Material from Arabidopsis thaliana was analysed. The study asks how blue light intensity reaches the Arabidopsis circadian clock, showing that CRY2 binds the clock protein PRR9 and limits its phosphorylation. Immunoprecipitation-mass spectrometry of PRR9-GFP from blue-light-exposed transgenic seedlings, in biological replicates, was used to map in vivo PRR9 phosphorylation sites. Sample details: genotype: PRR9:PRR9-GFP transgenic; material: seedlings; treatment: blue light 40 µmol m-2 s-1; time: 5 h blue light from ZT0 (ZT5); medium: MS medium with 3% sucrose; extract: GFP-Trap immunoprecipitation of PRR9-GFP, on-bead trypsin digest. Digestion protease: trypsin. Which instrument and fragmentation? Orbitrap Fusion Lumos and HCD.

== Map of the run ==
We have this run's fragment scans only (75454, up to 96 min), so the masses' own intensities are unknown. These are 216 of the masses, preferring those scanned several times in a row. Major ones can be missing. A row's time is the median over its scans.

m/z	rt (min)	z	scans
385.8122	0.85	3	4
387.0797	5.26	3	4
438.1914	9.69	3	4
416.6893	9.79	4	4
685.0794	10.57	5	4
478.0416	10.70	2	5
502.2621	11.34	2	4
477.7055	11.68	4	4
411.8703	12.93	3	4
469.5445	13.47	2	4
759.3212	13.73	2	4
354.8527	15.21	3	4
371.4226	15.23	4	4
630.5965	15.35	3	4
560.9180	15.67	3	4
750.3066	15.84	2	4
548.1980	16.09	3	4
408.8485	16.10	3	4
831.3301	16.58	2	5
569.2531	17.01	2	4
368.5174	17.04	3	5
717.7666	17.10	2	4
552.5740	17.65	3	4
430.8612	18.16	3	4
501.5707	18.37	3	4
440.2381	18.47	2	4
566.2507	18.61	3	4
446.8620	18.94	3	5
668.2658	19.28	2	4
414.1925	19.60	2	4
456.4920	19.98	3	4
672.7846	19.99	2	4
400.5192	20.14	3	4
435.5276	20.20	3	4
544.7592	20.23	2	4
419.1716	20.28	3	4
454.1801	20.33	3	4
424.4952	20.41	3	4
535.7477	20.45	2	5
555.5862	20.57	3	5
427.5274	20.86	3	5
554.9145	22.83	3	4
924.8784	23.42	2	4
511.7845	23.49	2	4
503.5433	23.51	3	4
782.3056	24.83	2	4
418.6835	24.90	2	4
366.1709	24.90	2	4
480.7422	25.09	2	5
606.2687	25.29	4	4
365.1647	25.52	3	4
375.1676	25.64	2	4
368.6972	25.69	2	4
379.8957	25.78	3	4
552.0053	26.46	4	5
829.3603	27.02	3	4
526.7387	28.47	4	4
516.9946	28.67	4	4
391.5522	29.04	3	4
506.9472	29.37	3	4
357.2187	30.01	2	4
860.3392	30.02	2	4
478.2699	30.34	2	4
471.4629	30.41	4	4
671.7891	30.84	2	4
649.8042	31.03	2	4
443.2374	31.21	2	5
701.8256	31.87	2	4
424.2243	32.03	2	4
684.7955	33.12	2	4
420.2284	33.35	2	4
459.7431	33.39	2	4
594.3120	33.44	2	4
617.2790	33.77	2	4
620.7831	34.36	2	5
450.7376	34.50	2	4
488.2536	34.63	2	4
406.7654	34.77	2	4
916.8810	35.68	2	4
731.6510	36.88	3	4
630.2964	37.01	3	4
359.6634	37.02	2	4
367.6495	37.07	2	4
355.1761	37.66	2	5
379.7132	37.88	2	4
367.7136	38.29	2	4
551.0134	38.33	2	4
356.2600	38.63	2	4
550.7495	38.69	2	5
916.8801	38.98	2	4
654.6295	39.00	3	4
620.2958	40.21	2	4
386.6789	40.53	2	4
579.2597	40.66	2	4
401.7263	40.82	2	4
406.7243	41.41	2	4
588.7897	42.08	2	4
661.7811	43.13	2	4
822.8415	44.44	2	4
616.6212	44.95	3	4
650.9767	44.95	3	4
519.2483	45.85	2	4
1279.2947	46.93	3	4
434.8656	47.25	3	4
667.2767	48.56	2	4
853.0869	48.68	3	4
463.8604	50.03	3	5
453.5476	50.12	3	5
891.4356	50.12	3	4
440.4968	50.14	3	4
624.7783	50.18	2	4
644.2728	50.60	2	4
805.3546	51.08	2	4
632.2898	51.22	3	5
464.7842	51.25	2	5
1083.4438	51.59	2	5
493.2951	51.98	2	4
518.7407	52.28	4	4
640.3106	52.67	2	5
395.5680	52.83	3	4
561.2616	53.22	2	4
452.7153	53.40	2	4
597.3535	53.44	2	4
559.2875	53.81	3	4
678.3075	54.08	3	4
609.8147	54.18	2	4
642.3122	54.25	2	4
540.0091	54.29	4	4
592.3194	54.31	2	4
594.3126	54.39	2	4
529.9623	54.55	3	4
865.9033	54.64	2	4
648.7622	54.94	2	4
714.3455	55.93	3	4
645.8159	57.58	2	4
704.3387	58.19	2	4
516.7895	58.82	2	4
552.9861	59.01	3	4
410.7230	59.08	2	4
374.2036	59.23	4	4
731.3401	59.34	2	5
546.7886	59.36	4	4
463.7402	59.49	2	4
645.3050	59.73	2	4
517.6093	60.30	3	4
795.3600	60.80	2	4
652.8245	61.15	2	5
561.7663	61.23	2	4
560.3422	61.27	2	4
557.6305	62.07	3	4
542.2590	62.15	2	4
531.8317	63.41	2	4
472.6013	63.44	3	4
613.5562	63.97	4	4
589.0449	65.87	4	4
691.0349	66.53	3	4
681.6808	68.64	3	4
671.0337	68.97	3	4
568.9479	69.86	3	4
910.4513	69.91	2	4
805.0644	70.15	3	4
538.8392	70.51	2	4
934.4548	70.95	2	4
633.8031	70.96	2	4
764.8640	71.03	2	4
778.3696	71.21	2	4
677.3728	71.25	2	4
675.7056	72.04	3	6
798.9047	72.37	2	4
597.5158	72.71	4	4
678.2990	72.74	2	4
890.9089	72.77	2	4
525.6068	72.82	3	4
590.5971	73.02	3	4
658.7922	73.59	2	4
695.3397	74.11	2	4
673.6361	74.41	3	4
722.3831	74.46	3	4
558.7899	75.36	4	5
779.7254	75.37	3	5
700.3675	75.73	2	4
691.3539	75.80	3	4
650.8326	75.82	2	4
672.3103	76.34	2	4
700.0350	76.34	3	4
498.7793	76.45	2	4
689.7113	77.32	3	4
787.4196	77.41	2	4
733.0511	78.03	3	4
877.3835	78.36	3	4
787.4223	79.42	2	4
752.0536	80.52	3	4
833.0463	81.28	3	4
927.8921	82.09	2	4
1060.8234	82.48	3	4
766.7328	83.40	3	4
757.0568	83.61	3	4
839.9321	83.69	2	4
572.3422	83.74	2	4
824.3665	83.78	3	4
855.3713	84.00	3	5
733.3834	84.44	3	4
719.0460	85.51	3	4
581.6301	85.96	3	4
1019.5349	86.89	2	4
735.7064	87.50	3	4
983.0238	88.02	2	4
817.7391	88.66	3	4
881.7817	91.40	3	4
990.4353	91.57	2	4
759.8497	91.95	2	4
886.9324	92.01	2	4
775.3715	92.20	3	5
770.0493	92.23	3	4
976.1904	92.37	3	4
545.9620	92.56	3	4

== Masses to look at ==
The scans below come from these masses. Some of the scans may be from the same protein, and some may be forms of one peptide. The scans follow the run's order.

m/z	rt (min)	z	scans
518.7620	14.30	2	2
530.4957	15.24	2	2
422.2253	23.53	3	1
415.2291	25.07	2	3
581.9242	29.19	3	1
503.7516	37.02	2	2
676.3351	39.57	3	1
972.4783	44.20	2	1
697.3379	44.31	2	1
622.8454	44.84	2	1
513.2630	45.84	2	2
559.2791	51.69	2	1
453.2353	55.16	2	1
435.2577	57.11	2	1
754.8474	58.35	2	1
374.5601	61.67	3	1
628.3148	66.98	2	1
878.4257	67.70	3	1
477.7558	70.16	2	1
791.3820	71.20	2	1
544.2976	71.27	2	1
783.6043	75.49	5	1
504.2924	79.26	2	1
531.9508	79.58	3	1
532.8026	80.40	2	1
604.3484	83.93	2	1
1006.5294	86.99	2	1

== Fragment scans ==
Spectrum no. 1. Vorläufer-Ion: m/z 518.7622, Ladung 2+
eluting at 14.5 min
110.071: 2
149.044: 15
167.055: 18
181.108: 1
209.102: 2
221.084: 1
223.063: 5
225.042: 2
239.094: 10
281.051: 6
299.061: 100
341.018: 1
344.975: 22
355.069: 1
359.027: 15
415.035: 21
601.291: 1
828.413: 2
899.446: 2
Assigned peaks: 601.29 is y5 | 828.41 is y7 +QV | 899.45 is y8 +A | 209.10 is b2 +HA | 181.11 is a2 | 110.07 is immonium H
Possible identities: {"HAQVPEEAR": "90%"}
Source protein: Chaperone protein ClpC1, chloroplastic (CLPC1, Q9FI56)

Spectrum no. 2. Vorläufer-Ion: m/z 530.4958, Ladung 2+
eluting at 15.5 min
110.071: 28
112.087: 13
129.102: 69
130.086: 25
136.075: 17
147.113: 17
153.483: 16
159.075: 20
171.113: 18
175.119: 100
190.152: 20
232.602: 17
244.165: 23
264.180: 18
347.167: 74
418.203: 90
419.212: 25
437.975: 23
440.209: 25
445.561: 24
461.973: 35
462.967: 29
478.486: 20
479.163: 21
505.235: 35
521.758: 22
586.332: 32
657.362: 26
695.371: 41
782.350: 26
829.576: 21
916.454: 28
Assigned peaks: nothing assigned
Possible identities: no reliable match

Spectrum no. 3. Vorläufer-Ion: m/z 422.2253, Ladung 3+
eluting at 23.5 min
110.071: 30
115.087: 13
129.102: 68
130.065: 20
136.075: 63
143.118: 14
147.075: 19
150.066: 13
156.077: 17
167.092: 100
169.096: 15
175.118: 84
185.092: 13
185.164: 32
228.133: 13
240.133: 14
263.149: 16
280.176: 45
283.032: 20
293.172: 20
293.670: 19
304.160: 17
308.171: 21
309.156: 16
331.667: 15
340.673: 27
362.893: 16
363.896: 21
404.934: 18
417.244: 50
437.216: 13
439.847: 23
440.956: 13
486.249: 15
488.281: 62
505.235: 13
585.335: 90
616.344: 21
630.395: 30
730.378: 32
Assigned peaks: 175.12 is y1 +R | 304.16 is y2 +E | 417.24 is y3 +L | 488.28 is y4 +A | 585.34 is y5 +P | 293.17 is y5^2 | 308.17 is b2 +H(+57.02)I | 437.22 is b3 +E | 340.67 is b5^2 +KD | 331.67 is b5-H2O^2 | 167.09 is a1 | 280.18 is a2 | 169.10 is int PA | 110.07 is immonium H
Possible identities: {"H(+57.02)IEKDPALER": "40%", "(+57.02)-HIEKDPALER": "30%"}
Same sequence; the site is what is uncertain.
Source protein: Chaperone protein ClpC1, chloroplastic (CLPC1, Q9FI56) (or a close relative), if the peptide is right

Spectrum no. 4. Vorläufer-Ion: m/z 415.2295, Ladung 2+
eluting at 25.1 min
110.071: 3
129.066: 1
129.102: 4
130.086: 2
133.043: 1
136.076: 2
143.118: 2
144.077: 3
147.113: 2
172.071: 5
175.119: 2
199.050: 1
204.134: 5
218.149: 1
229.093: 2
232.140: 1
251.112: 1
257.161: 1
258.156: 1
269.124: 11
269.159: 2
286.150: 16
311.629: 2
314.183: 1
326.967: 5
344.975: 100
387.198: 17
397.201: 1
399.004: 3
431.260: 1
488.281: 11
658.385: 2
Assigned peaks: 147.11 is y1 +K | 204.13 is y2 +G | 431.26 is y5 +GGI | 488.28 is y6 +G | 658.39 is y8 +GI | 172.07 is b2 +(+57.02)-GG | 229.09 is b3 +G | 129.10 is y1-H2O | 130.09 is y1-NH3 | 144.08 is a2
Possible identities: {"(+57.02)-GGGIGGGIGK": "70%"}
Source protein: Transmembrane protein (KRATOS, Q9LW52), if the peptide is right

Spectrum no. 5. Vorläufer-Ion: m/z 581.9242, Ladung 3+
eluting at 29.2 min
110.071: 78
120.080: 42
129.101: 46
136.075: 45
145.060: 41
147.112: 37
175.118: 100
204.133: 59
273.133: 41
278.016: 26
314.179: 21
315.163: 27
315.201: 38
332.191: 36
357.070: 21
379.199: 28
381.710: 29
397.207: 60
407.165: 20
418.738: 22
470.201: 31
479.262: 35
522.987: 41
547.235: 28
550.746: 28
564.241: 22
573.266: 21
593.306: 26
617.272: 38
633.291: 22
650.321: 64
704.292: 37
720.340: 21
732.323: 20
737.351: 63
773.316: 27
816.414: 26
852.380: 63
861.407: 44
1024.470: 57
Assigned peaks: 147.11 is y1 +K | 204.13 is y2 +G | 332.19 is y3 +Q | 479.26 is y4 +F | 593.31 is y5 +N | 650.32 is y6 +G | 737.35 is y7 +S | 852.38 is y8 +D | 564.24 is y11^2 +SST | 145.06 is b2 +SG | 470.20 is b5 +STH | 617.27 is b6 +F | 704.29 is b7 +S | 129.10 is y1-H2O | 314.18 is y3-H2O | 315.16 is y3-NH3 | 633.29 is y6-NH3 | 720.34 is y7-NH3 | 773.32 is b8-H2O | 110.07 is immonium H | 120.08 is immonium F
Possible identities: {"SGSTHFSSTDSGNFQGK": "99%"}
Source protein: GBF-interacting protein 1 N-terminal domain-containing protein (At1g29370, A0A178WAI2)

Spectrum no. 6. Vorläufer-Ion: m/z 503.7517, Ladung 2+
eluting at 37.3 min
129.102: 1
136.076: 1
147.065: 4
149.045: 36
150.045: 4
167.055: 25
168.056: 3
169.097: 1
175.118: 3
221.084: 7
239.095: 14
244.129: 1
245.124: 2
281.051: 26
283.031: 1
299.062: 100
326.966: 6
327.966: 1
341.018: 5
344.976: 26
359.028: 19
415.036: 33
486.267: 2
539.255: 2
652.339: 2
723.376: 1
Assigned peaks: 175.12 is y1 +R | 539.26 is y5 | 652.34 is y6 +L | 723.38 is y7 +A | 136.08 is immonium Y
Possible identities: {"GEPALGYSGR": "90%"}
Source protein: RRM domain-containing protein (AXX17_At5g38220, A0A178UM22)

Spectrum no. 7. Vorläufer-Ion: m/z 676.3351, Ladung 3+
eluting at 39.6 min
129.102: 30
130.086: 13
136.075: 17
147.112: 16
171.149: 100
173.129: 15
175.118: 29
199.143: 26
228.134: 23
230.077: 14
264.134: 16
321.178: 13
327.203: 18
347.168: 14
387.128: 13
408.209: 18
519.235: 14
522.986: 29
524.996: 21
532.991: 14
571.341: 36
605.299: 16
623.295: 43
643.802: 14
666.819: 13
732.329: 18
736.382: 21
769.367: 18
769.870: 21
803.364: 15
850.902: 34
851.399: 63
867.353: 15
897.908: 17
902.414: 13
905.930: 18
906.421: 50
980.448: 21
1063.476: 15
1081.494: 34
Assigned peaks: 147.11 is y1 +K | 321.18 is y3 +SS | 408.21 is y4 +S | 623.30 is y6 +SQ | 736.38 is y7 +L | 851.40 is y8 +D | 980.45 is y9 +E | 1081.49 is y10 +T | 605.30 is y11^2 +K | 769.37 is y14^2 +VND | 850.90 is y15^2 +Y | 199.14 is b2 +VV | 327.20 is b3 +Q | 129.10 is y1-H2O | 130.09 is y1-NH3 | 519.24 is y5-NH3 | 1063.48 is y10-H2O | 905.93 is y16-H2O^2 | 906.42 is y16-NH3^2 | 171.15 is a2 | 228.13 is int VQ | 230.08 is int ND | 136.08 is immonium Y | 769.87 is y14^2 iso1
Possible identities: {"VVQYVNDKTEDLSQSSSK": "99%"}
Source protein: hypothetical protein (AT9943_LOCUS17149, A0A7G2F241)

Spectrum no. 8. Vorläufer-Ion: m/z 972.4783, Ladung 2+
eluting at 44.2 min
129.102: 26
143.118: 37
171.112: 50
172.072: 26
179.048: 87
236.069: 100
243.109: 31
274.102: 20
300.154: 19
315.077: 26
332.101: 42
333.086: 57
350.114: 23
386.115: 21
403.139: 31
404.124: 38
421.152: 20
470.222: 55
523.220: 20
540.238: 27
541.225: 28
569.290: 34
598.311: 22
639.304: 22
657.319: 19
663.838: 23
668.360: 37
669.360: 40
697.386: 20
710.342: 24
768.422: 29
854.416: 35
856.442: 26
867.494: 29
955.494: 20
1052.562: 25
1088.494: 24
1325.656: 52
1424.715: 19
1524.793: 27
Assigned peaks: 179.05 is y1 +C(+57.02) | 236.07 is y2 +G | 350.11 is y3 +N | 421.15 is y4 +A | 1088.49 is y11 | 171.11 is b2 +VA | 300.15 is b3 +E | 657.32 is b7 | 856.44 is b9 +AK | 1052.56 is b11 +PV | 1325.66 is b14 +TGD | 1424.72 is b15 +V | 332.10 is y3-H2O | 333.09 is y3-NH3 | 403.14 is y4-H2O | 404.12 is y4-NH3 | 540.24 is b6-H2O | 541.23 is b6-NH3 | 639.30 is b7-H2O | 710.34 is b8-H2O | 143.12 is a2 | 172.07 is int NG | 243.11 is int ANG | 274.10 is int TGD | 470.22 is int PVTGD | 569.29 is int PVTGDV
Possible identities: {"VAENGSVAKPVTGDVVANGC(+57.02)": "99%"}
Source protein: YTH domain-containing protein ECT2 (ECT2, Q9LJE5)

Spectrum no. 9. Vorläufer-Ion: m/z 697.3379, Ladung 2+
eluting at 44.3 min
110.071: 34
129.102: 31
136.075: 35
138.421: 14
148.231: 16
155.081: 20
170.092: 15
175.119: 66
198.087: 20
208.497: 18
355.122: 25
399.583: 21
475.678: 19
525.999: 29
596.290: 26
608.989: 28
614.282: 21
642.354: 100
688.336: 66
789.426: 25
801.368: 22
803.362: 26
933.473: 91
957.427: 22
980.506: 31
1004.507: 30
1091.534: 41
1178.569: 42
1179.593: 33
Assigned peaks: 175.12 is y1 +R | 642.35 is y6 | 789.43 is y7 +F | 933.47 is y9 +GS | 1004.51 is y10 +A | 1091.53 is y11 +S | 1178.57 is y12 +S | 198.09 is b2-H2O | 688.34 is p-H2O^2
Possible identities: {"QSSSAGSFPSSPVR": "99%"}
Source protein: Phosphatidylinositol-3-phosphatase myotubularin-1 (MTM1, F4J3T8)

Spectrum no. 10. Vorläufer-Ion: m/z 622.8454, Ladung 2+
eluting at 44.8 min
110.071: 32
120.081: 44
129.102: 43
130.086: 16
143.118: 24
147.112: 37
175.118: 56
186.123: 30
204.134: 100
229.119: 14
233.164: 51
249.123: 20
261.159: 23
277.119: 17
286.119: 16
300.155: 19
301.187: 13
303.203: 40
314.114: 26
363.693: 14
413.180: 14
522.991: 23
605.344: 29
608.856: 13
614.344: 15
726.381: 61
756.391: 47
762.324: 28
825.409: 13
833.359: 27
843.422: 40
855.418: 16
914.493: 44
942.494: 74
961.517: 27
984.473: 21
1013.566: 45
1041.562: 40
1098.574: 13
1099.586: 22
Assigned peaks: 147.11 is y1 +K | 204.13 is y2 +G | 303.20 is y3 +V | 756.39 is b6 | 843.42 is b7 +S | 942.49 is b8 +V | 1041.56 is b9 +V | 1098.57 is b10 +G | 129.10 is y1-H2O | 130.09 is y1-NH3 | 186.12 is y2-H2O | 825.41 is b7-H2O | 914.49 is a8 | 1013.57 is a9 | 614.34 is p-NH3^2
Possible identities: {"LREEIDSVVGK": "90%", "IREEIDSVVGK": "5%"}
Mass alone cannot separate the I and L versions.
Source protein: Cytochrome P450 705A5 (CYP705A5, Q9FI39) (or a close relative)

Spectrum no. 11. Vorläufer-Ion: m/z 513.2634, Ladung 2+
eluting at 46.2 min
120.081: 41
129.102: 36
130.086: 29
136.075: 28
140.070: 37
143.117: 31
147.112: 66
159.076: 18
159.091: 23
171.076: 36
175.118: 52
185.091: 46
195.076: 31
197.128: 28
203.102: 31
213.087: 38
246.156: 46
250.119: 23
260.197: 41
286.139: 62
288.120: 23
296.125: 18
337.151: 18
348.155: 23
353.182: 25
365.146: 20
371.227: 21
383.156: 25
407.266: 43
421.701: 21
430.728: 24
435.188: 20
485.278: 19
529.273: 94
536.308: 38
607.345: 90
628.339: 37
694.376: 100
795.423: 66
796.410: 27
Assigned peaks: 147.11 is y1 +K | 260.20 is y2 +L | 407.27 is y3 +F | 536.31 is y4 +E | 607.35 is y5 +A | 694.38 is y6 +S | 795.42 is y7 +T | 129.10 is y1-H2O | 130.09 is y1-NH3 | 213.09 is b2-H2O | 203.10 is a2 | 288.12 is int SAE | 348.16 is int AEF | 435.19 is int SAEF | 120.08 is immonium F
Possible identities: {"ETTSAEFLK": "99%"}
Source protein: RRM domain-containing protein (AXX17_At5g38220, A0A178UM22)

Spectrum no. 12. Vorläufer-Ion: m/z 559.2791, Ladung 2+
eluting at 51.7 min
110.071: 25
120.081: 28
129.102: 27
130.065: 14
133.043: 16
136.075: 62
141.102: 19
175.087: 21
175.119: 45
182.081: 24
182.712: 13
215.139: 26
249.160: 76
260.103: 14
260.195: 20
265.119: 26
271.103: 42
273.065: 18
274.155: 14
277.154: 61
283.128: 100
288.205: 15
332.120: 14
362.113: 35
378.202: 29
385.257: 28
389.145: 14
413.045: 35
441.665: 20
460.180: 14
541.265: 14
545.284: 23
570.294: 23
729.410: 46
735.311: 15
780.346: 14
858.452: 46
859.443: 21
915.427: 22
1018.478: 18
Assigned peaks: 175.12 is y1 +R | 288.21 is y2 +L | 385.26 is y3 +P | 545.28 is y4 +C(+57.02) | 729.41 is y6 +AL | 858.45 is y7 +E | 1018.48 is y8 +C(+57.02) | 260.10 is b2 +VC(+57.02) | 389.15 is b3 +E | 460.18 is b4 +A | 133.04 is immonium C(cam)
Possible identities: {"VC(+57.02)EALC(+57.02)PLR": "99%"}
Source protein: Phosphatidylinositol-3-phosphatase myotubularin-1 (MTM1, F4J3T8)

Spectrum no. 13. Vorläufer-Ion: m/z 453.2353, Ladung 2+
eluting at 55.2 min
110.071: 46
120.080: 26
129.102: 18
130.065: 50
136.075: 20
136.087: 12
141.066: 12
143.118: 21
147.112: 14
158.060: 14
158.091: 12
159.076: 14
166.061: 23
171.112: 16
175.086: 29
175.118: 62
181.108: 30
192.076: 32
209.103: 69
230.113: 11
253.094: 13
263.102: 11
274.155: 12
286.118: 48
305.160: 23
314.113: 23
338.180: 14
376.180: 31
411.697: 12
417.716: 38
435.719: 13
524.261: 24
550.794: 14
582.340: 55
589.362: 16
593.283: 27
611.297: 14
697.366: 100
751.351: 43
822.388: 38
Assigned peaks: 175.12 is y1 +R | 582.34 is y4 +FIF | 697.37 is y5 +D | 417.72 is y6^2 +H | 209.10 is b2 +AH | 158.09 is y1-NH3 | 305.16 is y2-NH3 | 181.11 is a2 | 253.09 is int HD | 263.10 is int DF | 110.07 is immonium H | 120.08 is immonium F
Possible identities: {"AHDFIFR": "99%"}
Source protein: hypothetical protein (AT9943_LOCUS17149, A0A7G2F241)

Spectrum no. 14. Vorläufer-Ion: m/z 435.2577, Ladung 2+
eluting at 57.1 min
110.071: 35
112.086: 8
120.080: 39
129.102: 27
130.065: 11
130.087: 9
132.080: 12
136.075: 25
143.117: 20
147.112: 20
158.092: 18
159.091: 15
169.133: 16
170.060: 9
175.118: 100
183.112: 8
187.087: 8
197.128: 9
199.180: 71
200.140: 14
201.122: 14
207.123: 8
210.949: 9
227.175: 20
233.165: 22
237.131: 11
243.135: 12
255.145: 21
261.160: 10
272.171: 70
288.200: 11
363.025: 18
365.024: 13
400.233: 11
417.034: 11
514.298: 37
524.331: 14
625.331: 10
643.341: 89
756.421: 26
Assigned peaks: 175.12 is y1 +R | 272.17 is y2 +P | 514.30 is y4 +LE | 643.34 is y5 +E | 756.42 is y6 +L | 227.18 is b2 +LL | 158.09 is y1-NH3 | 255.15 is y2-NH3 | 625.33 is y5-H2O | 199.18 is a2 | 243.14 is int LE | 112.09 is immonium R-NH3
Possible identities: {"LLELEPR": "90%"}
Source protein: hypothetical protein (AT9943_LOCUS17149, A0A7G2F241)

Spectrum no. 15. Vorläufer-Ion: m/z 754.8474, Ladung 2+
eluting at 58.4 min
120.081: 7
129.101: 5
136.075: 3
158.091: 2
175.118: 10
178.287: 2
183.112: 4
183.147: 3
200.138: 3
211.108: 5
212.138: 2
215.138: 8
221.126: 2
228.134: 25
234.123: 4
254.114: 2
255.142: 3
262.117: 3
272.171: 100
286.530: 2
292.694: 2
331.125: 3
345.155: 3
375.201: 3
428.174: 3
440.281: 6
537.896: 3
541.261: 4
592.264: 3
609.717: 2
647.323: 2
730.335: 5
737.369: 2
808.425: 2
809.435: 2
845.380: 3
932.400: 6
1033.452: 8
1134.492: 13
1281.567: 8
Assigned peaks: 175.12 is y1 +R | 272.17 is y2 +P | 730.34 is y6 | 845.38 is y7 +D | 932.40 is y8 +S | 1033.45 is y9 +T | 1134.49 is y10 +T | 1281.57 is y11 +F | 228.13 is b2 +IN | 375.20 is b3 +F | 158.09 is y1-NH3 | 255.14 is y2-NH3 | 211.11 is b2-NH3 | 200.14 is a2 | 234.12 is int NF-CO | 262.12 is int NF | 120.08 is immonium F
Possible identities: {"INFTTSDVEDDPR": "99%"}
Source protein: Phosphatidylinositol-3-phosphatase myotubularin-1 (MTM1, F4J3T8)

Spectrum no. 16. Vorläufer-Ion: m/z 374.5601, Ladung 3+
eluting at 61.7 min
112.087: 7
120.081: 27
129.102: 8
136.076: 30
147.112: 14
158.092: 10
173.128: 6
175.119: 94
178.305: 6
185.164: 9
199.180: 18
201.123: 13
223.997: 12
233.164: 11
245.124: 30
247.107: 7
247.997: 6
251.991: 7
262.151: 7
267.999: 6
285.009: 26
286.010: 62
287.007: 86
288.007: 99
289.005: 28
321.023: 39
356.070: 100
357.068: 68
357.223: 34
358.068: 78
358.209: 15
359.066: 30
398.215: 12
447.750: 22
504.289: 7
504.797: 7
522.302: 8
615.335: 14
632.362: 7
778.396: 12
Assigned peaks: 175.12 is y1 +R | 632.36 is y5 | 398.22 is y6^2 +Y | 447.75 is y7^2 +V | 504.29 is y8^2 +I | 158.09 is y1-NH3 | 615.34 is y5-NH3 | 778.40 is y6-NH3 | 199.18 is a2 | 112.09 is immonium R-NH3 | 120.08 is immonium F | 136.08 is immonium Y
Possible identities: {"IIVYGFRPR selected as M+1": "99%"}
Source protein: Phosphatidylinositol-3-phosphatase myotubularin-1 (MTM1, F4J3T8)

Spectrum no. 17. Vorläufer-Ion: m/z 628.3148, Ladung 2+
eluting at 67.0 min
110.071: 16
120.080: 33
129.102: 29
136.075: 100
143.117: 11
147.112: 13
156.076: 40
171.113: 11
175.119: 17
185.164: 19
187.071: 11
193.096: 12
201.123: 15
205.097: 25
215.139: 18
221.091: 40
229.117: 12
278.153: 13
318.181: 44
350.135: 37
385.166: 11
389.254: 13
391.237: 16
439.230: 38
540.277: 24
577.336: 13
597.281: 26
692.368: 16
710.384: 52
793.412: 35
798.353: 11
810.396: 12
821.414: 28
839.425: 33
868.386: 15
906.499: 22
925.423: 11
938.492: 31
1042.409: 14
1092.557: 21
Assigned peaks: 147.11 is y1 +K | 278.15 is y2 +M | 391.24 is y3 +I | 577.34 is y5 +SV | 692.37 is y6 +D | 793.41 is y7 +T | 906.50 is y8 +I | 1092.56 is y10 +GE | 221.09 is b2 +YG | 350.14 is b3 +E | 129.10 is y1-H2O | 193.10 is a2 | 136.08 is immonium Y
Possible identities: {"YGEITDSVIMK": "99%"}
Source protein: RRM domain-containing protein (AXX17_At5g38220, A0A178UM22)

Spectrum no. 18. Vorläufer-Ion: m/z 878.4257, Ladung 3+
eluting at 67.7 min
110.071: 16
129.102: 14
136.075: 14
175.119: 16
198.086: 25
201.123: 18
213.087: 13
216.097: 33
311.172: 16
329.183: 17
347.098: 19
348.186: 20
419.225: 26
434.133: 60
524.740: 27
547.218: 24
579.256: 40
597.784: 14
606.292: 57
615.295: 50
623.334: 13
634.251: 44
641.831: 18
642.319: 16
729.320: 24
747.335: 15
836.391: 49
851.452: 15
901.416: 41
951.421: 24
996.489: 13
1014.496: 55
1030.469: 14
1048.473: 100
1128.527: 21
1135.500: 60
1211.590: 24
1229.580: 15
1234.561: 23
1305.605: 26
Assigned peaks: 348.19 is y4 | 419.23 is y5 +A | 579.26 is y6 +C(+57.02) | 836.39 is y9 +GSL | 951.42 is y10 +D | 1048.47 is y11 +P | 524.74 is y11^2 | 1135.50 is y12 +S | 1234.56 is y13 +V | 1305.61 is y14 +A | 216.10 is b2 +NT | 329.18 is b3 +L | 901.42 is b9 | 1014.50 is b10 +L | 1128.53 is b11 +N | 1229.58 is b12 +T | 615.30 is b12^2 | 129.10 is y1-H2O | 1030.47 is y11-H2O | 198.09 is b2-H2O | 311.17 is b3-H2O | 996.49 is b10-H2O | 1211.59 is b12-H2O | 606.29 is b12-H2O^2 | 201.12 is int TV | 213.09 is int PD | 110.07 is immonium H | 136.08 is immonium Y
Possible identities: {"NTLAGHSGYLNTVAVSPDGSLC(+57.02)ASGGK": "99%"}
Source protein: Small ribosomal subunit protein RACK1y (RACK1B, Q9C4Z6)

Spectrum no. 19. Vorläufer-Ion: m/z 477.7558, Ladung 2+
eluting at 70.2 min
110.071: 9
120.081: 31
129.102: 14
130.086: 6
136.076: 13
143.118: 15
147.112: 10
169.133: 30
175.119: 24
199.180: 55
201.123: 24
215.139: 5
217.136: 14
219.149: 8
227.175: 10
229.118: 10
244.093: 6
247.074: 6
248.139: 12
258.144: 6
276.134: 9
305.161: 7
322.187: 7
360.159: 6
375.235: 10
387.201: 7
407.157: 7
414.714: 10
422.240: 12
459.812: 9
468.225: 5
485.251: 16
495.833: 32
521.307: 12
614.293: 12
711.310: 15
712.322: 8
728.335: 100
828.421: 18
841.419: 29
Assigned peaks: 175.12 is y1 +R | 322.19 is y2 +F | 485.25 is y3 +Y | 614.29 is y4 +E | 728.34 is y5 +N | 841.42 is y6 +L | 227.18 is b2 +LL | 305.16 is y2-NH3 | 468.23 is y3-NH3 | 711.31 is y5-NH3 | 199.18 is a2 | 244.09 is int NE | 407.16 is int NEY | 120.08 is immonium F | 136.08 is immonium Y
Possible identities: {"LLNEYFR": "99%"}
Source protein: Phosphatidylinositol-3-phosphatase myotubularin-1 (MTM1, F4J3T8) (or a close relative)

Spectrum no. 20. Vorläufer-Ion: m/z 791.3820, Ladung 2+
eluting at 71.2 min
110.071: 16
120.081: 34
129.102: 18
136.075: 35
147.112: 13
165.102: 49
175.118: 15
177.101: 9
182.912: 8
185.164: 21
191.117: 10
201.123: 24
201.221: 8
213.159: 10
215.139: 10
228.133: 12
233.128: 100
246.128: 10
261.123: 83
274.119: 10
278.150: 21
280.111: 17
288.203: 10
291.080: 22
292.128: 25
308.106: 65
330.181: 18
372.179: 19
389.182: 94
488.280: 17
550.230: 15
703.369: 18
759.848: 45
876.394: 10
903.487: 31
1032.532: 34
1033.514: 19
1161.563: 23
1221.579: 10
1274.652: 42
Assigned peaks: 147.11 is y1 +K | 488.28 is y4 +NQV | 703.37 is y6 +SQ | 903.49 is y8 +IS | 1032.53 is y9 +E | 1161.56 is y10 +E | 1274.65 is y11 +L | 308.11 is b2 +FC(+57.02) | 550.23 is b4 +LE | 129.10 is y1-H2O | 280.11 is a2 | 120.08 is immonium F
Possible identities: {"FC(+57.02)LEEISSQNQVK": "99%"}
Source protein: PUA domain-containing protein (AN1_LOCUS987, A0A654E944)

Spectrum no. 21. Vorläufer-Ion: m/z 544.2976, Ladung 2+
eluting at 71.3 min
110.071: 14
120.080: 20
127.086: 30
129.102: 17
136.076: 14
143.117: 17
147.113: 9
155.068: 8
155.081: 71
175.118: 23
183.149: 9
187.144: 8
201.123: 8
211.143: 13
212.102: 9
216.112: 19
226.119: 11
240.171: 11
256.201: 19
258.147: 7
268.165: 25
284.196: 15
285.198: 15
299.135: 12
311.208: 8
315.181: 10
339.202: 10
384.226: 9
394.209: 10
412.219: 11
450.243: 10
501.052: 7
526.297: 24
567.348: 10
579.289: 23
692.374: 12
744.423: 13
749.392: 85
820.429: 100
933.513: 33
Assigned peaks: 175.12 is y1 +R | 450.24 is y3 +FQ | 579.29 is y4 +E | 692.37 is y5 +I | 749.39 is y6 +G | 820.43 is y7 +A | 933.51 is y8 +L | 155.08 is b2 +GP | 268.17 is b3 +L | 339.20 is b4 +A | 127.09 is a2 | 240.17 is a3 | 311.21 is a4 | 183.15 is int PL-CO | 211.14 is int PL | 120.08 is immonium F
Possible identities: {"GPLAGIEFQR": "99%"}
Source protein: hypothetical protein (AT9943_LOCUS17149, A0A7G2F241)

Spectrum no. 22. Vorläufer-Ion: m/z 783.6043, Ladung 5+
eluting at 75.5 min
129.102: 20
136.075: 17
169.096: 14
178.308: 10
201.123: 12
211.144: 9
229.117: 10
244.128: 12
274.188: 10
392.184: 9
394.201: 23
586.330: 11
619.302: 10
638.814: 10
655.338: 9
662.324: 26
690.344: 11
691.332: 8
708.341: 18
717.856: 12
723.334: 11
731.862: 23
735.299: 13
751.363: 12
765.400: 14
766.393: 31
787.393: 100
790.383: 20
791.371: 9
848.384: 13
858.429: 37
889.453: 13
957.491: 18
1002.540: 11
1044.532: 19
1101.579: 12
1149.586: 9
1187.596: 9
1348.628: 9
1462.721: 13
Assigned peaks: 274.19 is y2 +VR | 619.30 is y5 +ESE | 690.34 is y6 +A | 787.39 is y7 +P | 394.20 is y7^2 | 858.43 is y8 +A | 957.49 is y9 +V | 1044.53 is y10 +S | 708.34 is b7 | 638.81 is b12^2 | 1462.72 is b13 +W | 731.86 is b13^2 | 1149.59 is b21^2 | 169.10 is b2-H2O | 723.33 is b13-NH3^2 | 201.12 is int SI | 211.14 is int PL | 229.12 is int EV | 244.13 is int KD
Possible identities: {"VSANHQAPVKDEWPSIEKPLAPSTSSLSVAPAESEVR": "90%"}
Source protein: GBF-interacting protein 1 N-terminal domain-containing protein (At1g29370, A0A178WAI2)

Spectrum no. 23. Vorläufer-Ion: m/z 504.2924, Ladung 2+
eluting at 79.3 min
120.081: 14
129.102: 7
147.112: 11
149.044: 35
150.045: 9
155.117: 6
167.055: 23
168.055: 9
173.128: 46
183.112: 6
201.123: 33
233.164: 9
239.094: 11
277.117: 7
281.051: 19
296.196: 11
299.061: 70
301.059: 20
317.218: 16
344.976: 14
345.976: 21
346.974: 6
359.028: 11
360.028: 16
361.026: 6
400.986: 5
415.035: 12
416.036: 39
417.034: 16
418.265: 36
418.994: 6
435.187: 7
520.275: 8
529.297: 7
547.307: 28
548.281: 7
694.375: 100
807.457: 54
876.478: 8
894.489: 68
Assigned peaks: 147.11 is y1 +K | 317.22 is y3 +GI | 418.27 is y4 +T | 547.31 is y5 +E | 694.38 is y6 +F | 807.46 is y7 +I | 894.49 is y8 +S | 201.12 is b2 +LS | 129.10 is y1-H2O | 529.30 is y5-H2O | 876.48 is y8-H2O | 183.11 is b2-H2O | 296.20 is b3-H2O | 173.13 is a2 | 277.12 is int FE | 435.19 is int FETG | 120.08 is immonium F
Possible identities: {"LSIFETGIK": "99%"}
Source protein: ATP synthase subunit beta, chloroplastic (atpB, P19366)

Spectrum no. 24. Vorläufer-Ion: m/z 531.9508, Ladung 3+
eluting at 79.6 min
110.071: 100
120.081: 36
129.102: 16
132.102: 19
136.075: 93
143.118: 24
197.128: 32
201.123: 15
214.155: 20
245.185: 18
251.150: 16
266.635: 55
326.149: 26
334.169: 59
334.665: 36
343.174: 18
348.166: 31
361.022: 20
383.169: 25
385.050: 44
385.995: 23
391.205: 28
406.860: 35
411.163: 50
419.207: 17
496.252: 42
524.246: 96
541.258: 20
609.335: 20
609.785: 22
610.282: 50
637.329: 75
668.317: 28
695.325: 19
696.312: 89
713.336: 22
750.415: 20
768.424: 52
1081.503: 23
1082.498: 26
Assigned peaks: 132.10 is y1 +L | 245.19 is y2 +L | 768.42 is y7 | 713.34 is b6 | 750.42 is y7-H2O | 419.21 is b4-NH3 | 266.64 is b5-H2O^2 | 695.33 is b6-H2O | 696.31 is b6-NH3 | 348.17 is b6-H2O^2 | 1081.50 is b10-H2O | 1082.50 is b10-NH3 | 541.26 is b10-H2O^2 | 609.79 is b11-H2O^2 | 610.28 is b11-NH3^2 | 214.16 is a2 | 251.15 is int HL | 411.16 is int GSEH | 110.07 is immonium H | 136.08 is immonium Y
Possible identities: {"QLGHNYIGSEHLLL": "90%"}
Source protein: Chaperone protein ClpC1, chloroplastic (CLPC1, Q9FI56) (or a close relative)

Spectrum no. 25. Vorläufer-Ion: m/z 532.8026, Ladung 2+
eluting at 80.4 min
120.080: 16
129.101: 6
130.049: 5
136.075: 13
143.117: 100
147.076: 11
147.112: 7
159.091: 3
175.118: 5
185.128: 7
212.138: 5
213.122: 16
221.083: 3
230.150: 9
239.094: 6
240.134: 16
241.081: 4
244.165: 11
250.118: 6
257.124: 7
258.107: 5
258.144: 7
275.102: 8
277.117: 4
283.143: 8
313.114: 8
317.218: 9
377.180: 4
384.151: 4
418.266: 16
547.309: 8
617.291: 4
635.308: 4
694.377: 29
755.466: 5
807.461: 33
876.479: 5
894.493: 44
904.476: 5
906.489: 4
Relative to scan 23, the neutral mass is about 57.02 Da heavier. The peaks in common include scan 23's y1, y3, y4, y5, y6, y7 and y8. Moved by the same mass: scan 23's b2 to 258.14.
Assigned peaks: 147.11 is y1 +K | 317.22 is y3 +GI | 418.27 is y4 +T | 547.31 is y5 +E | 694.38 is y6 +F | 807.46 is y7 +I | 894.49 is y8 +S | 258.14 is b2 +(+57.02)-LS | 129.10 is y1-H2O | 876.48 is y8-H2O | 240.13 is b2-H2O | 143.12 is a1 | 230.15 is a2 | 277.12 is int FE | 120.08 is immonium F
Possible identities: {"(+57.02)-LSIFETGIK": "85%"}
Source protein: ATP synthase subunit beta, chloroplastic (atpB, P19366)

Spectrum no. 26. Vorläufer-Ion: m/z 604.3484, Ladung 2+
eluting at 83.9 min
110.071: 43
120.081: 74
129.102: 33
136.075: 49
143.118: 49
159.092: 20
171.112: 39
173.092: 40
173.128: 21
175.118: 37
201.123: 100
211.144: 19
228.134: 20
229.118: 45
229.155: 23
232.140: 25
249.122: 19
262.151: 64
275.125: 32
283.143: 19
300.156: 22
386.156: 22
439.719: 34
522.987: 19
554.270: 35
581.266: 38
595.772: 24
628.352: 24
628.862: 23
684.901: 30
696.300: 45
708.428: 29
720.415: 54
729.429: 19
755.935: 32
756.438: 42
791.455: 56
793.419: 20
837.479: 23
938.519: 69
Assigned peaks: 708.43 is y6 | 837.48 is y7 +E | 938.52 is y8 +T | 171.11 is b2 +GL | 129.10 is y1-H2O | 143.12 is a2 | 120.08 is immonium F
Possible identities: {"GLVTESIFLTK": "90%"}
Source protein: Cytochrome P450 705A5 (CYP705A5, Q9FI39)

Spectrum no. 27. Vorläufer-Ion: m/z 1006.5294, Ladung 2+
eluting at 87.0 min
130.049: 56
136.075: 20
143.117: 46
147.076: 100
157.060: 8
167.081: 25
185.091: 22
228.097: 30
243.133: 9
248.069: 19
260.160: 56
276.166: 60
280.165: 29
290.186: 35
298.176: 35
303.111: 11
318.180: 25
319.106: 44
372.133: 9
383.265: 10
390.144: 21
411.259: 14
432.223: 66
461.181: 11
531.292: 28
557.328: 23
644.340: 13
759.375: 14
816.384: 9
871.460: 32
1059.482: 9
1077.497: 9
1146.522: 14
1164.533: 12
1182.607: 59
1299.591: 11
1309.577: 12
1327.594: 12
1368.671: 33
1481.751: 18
Assigned peaks: 276.17 is y2 +TR | 644.34 is y6 | 871.46 is y8 +NL | 1182.61 is y11 +PVD | 1368.67 is y13 +GE | 1481.75 is y14 +L | 318.18 is b2 +(+57.02)-IF | 432.22 is b3 +N | 531.29 is b4 +V | 143.12 is a1 | 290.19 is a2
Possible identities: {"(+57.02)-IFNVLGEPVDNLGPVDTR": "35%"}
Source protein: ATP synthase subunit beta, chloroplastic (atpB, P19366), if the peptide is right

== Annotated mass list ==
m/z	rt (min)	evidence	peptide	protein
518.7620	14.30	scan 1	HAQVPEEAR	CLPC1
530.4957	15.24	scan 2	unknown	-
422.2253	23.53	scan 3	H(+57.02)IEKDPALER (only a guess)	CLPC1 (or a close relative), if the peptide is right
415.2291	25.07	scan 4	(+57.02)-GGGIGGGIGK (uncertain)	KRATOS, if the peptide is right
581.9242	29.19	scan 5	SGSTHFSSTDSGNFQGK	GBF-interacting protein 1 N-terminal domain-containing protein (A0A178WAI2)
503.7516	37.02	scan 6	GEPALGYSGR	RRM domain-containing protein (A0A178UM22)
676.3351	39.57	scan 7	VVQYVNDKTEDLSQSSSK	hypothetical protein (A0A7G2F241)
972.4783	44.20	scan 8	VAENGSVAKPVTGDVVANGC(+57.02)	ECT2
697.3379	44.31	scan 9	QSSSAGSFPSSPVR	MTM1
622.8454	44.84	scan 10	LREEIDSVVGK	CYP705A5 (or a close relative)
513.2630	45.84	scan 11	ETTSAEFLK	RRM domain-containing protein (A0A178UM22)
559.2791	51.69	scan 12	VC(+57.02)EALC(+57.02)PLR	MTM1
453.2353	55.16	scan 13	AHDFIFR	hypothetical protein (A0A7G2F241)
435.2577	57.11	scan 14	LLELEPR	hypothetical protein (A0A7G2F241)
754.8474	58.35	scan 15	INFTTSDVEDDPR	MTM1
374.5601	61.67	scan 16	IIVYGFRPR selected as M+1	MTM1
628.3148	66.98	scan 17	YGEITDSVIMK	RRM domain-containing protein (A0A178UM22)
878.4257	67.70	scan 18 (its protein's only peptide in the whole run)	NTLAGHSGYLNTVAVSPDGSLC(+57.02)ASGGK	RACK1B (rests on one peptide)
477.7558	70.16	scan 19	LLNEYFR	MTM1 (or a close relative)
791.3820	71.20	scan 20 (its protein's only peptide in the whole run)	FC(+57.02)LEEISSQNQVK	PUA domain-containing protein (A0A654E944) (rests on one peptide)
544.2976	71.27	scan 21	GPLAGIEFQR	hypothetical protein (A0A7G2F241)
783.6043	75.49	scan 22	VSANHQAPVKDEWPSIEKPLAPSTSSLSVAPAESEVR	GBF-interacting protein 1 N-terminal domain-containing protein (A0A178WAI2)
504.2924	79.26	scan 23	LSIFETGIK	atpB
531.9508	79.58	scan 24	QLGHNYIGSEHLLL	CLPC1 (or a close relative)
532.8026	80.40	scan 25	(+57.02)-LSIFETGIK	atpB
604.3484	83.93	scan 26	GLVTESIFLTK	CYP705A5
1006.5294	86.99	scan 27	(+57.02)-IFNVLGEPVDNLGPVDTR (only a guess)	atpB, if the peptide is right

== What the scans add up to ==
- Scans 1 and 24: 2 peptides of Chaperone protein ClpC1, chloroplastic (CLPC1, Q9FI56). These scans cover residues 190-203 and 500-508 of its 929 residues. 1 of the peptides could also come from a close relative. Scan 3 may belong here too.
- Scans 5 and 22: 2 peptides of GBF-interacting protein 1 N-terminal domain-containing protein (At1g29370, A0A178WAI2). These scans cover residues 106-122 and 223-259 of its 831 residues.
- Scans 6, 11 and 17: 3 peptides of RRM domain-containing protein (AXX17_At5g38220, A0A178UM22). These scans cover residues 52-60, 65-75 and 289-298 of its 424 residues.
- Scans 7, 13, 14 and 21: 4 peptides of hypothetical protein (AT9943_LOCUS17149, A0A7G2F241). These scans cover residues 467-480, 776-793 and 852-861 of its 1039 residues.
- Scans 9, 12, 15, 16 and 19: 5 peptides of Phosphatidylinositol-3-phosphatase myotubularin-1 (MTM1, F4J3T8). These scans cover residues 140-148, 190-196, 506-519, 738-750 and 789-797 of its 840 residues. 1 of the peptides could also come from a close relative.
- Scans 10 and 26: 2 peptides of Cytochrome P450 705A5 (CYP705A5, Q9FI39). These scans cover residues 215-225 and 338-348 of its 511 residues. 1 of the peptides could also come from a close relative.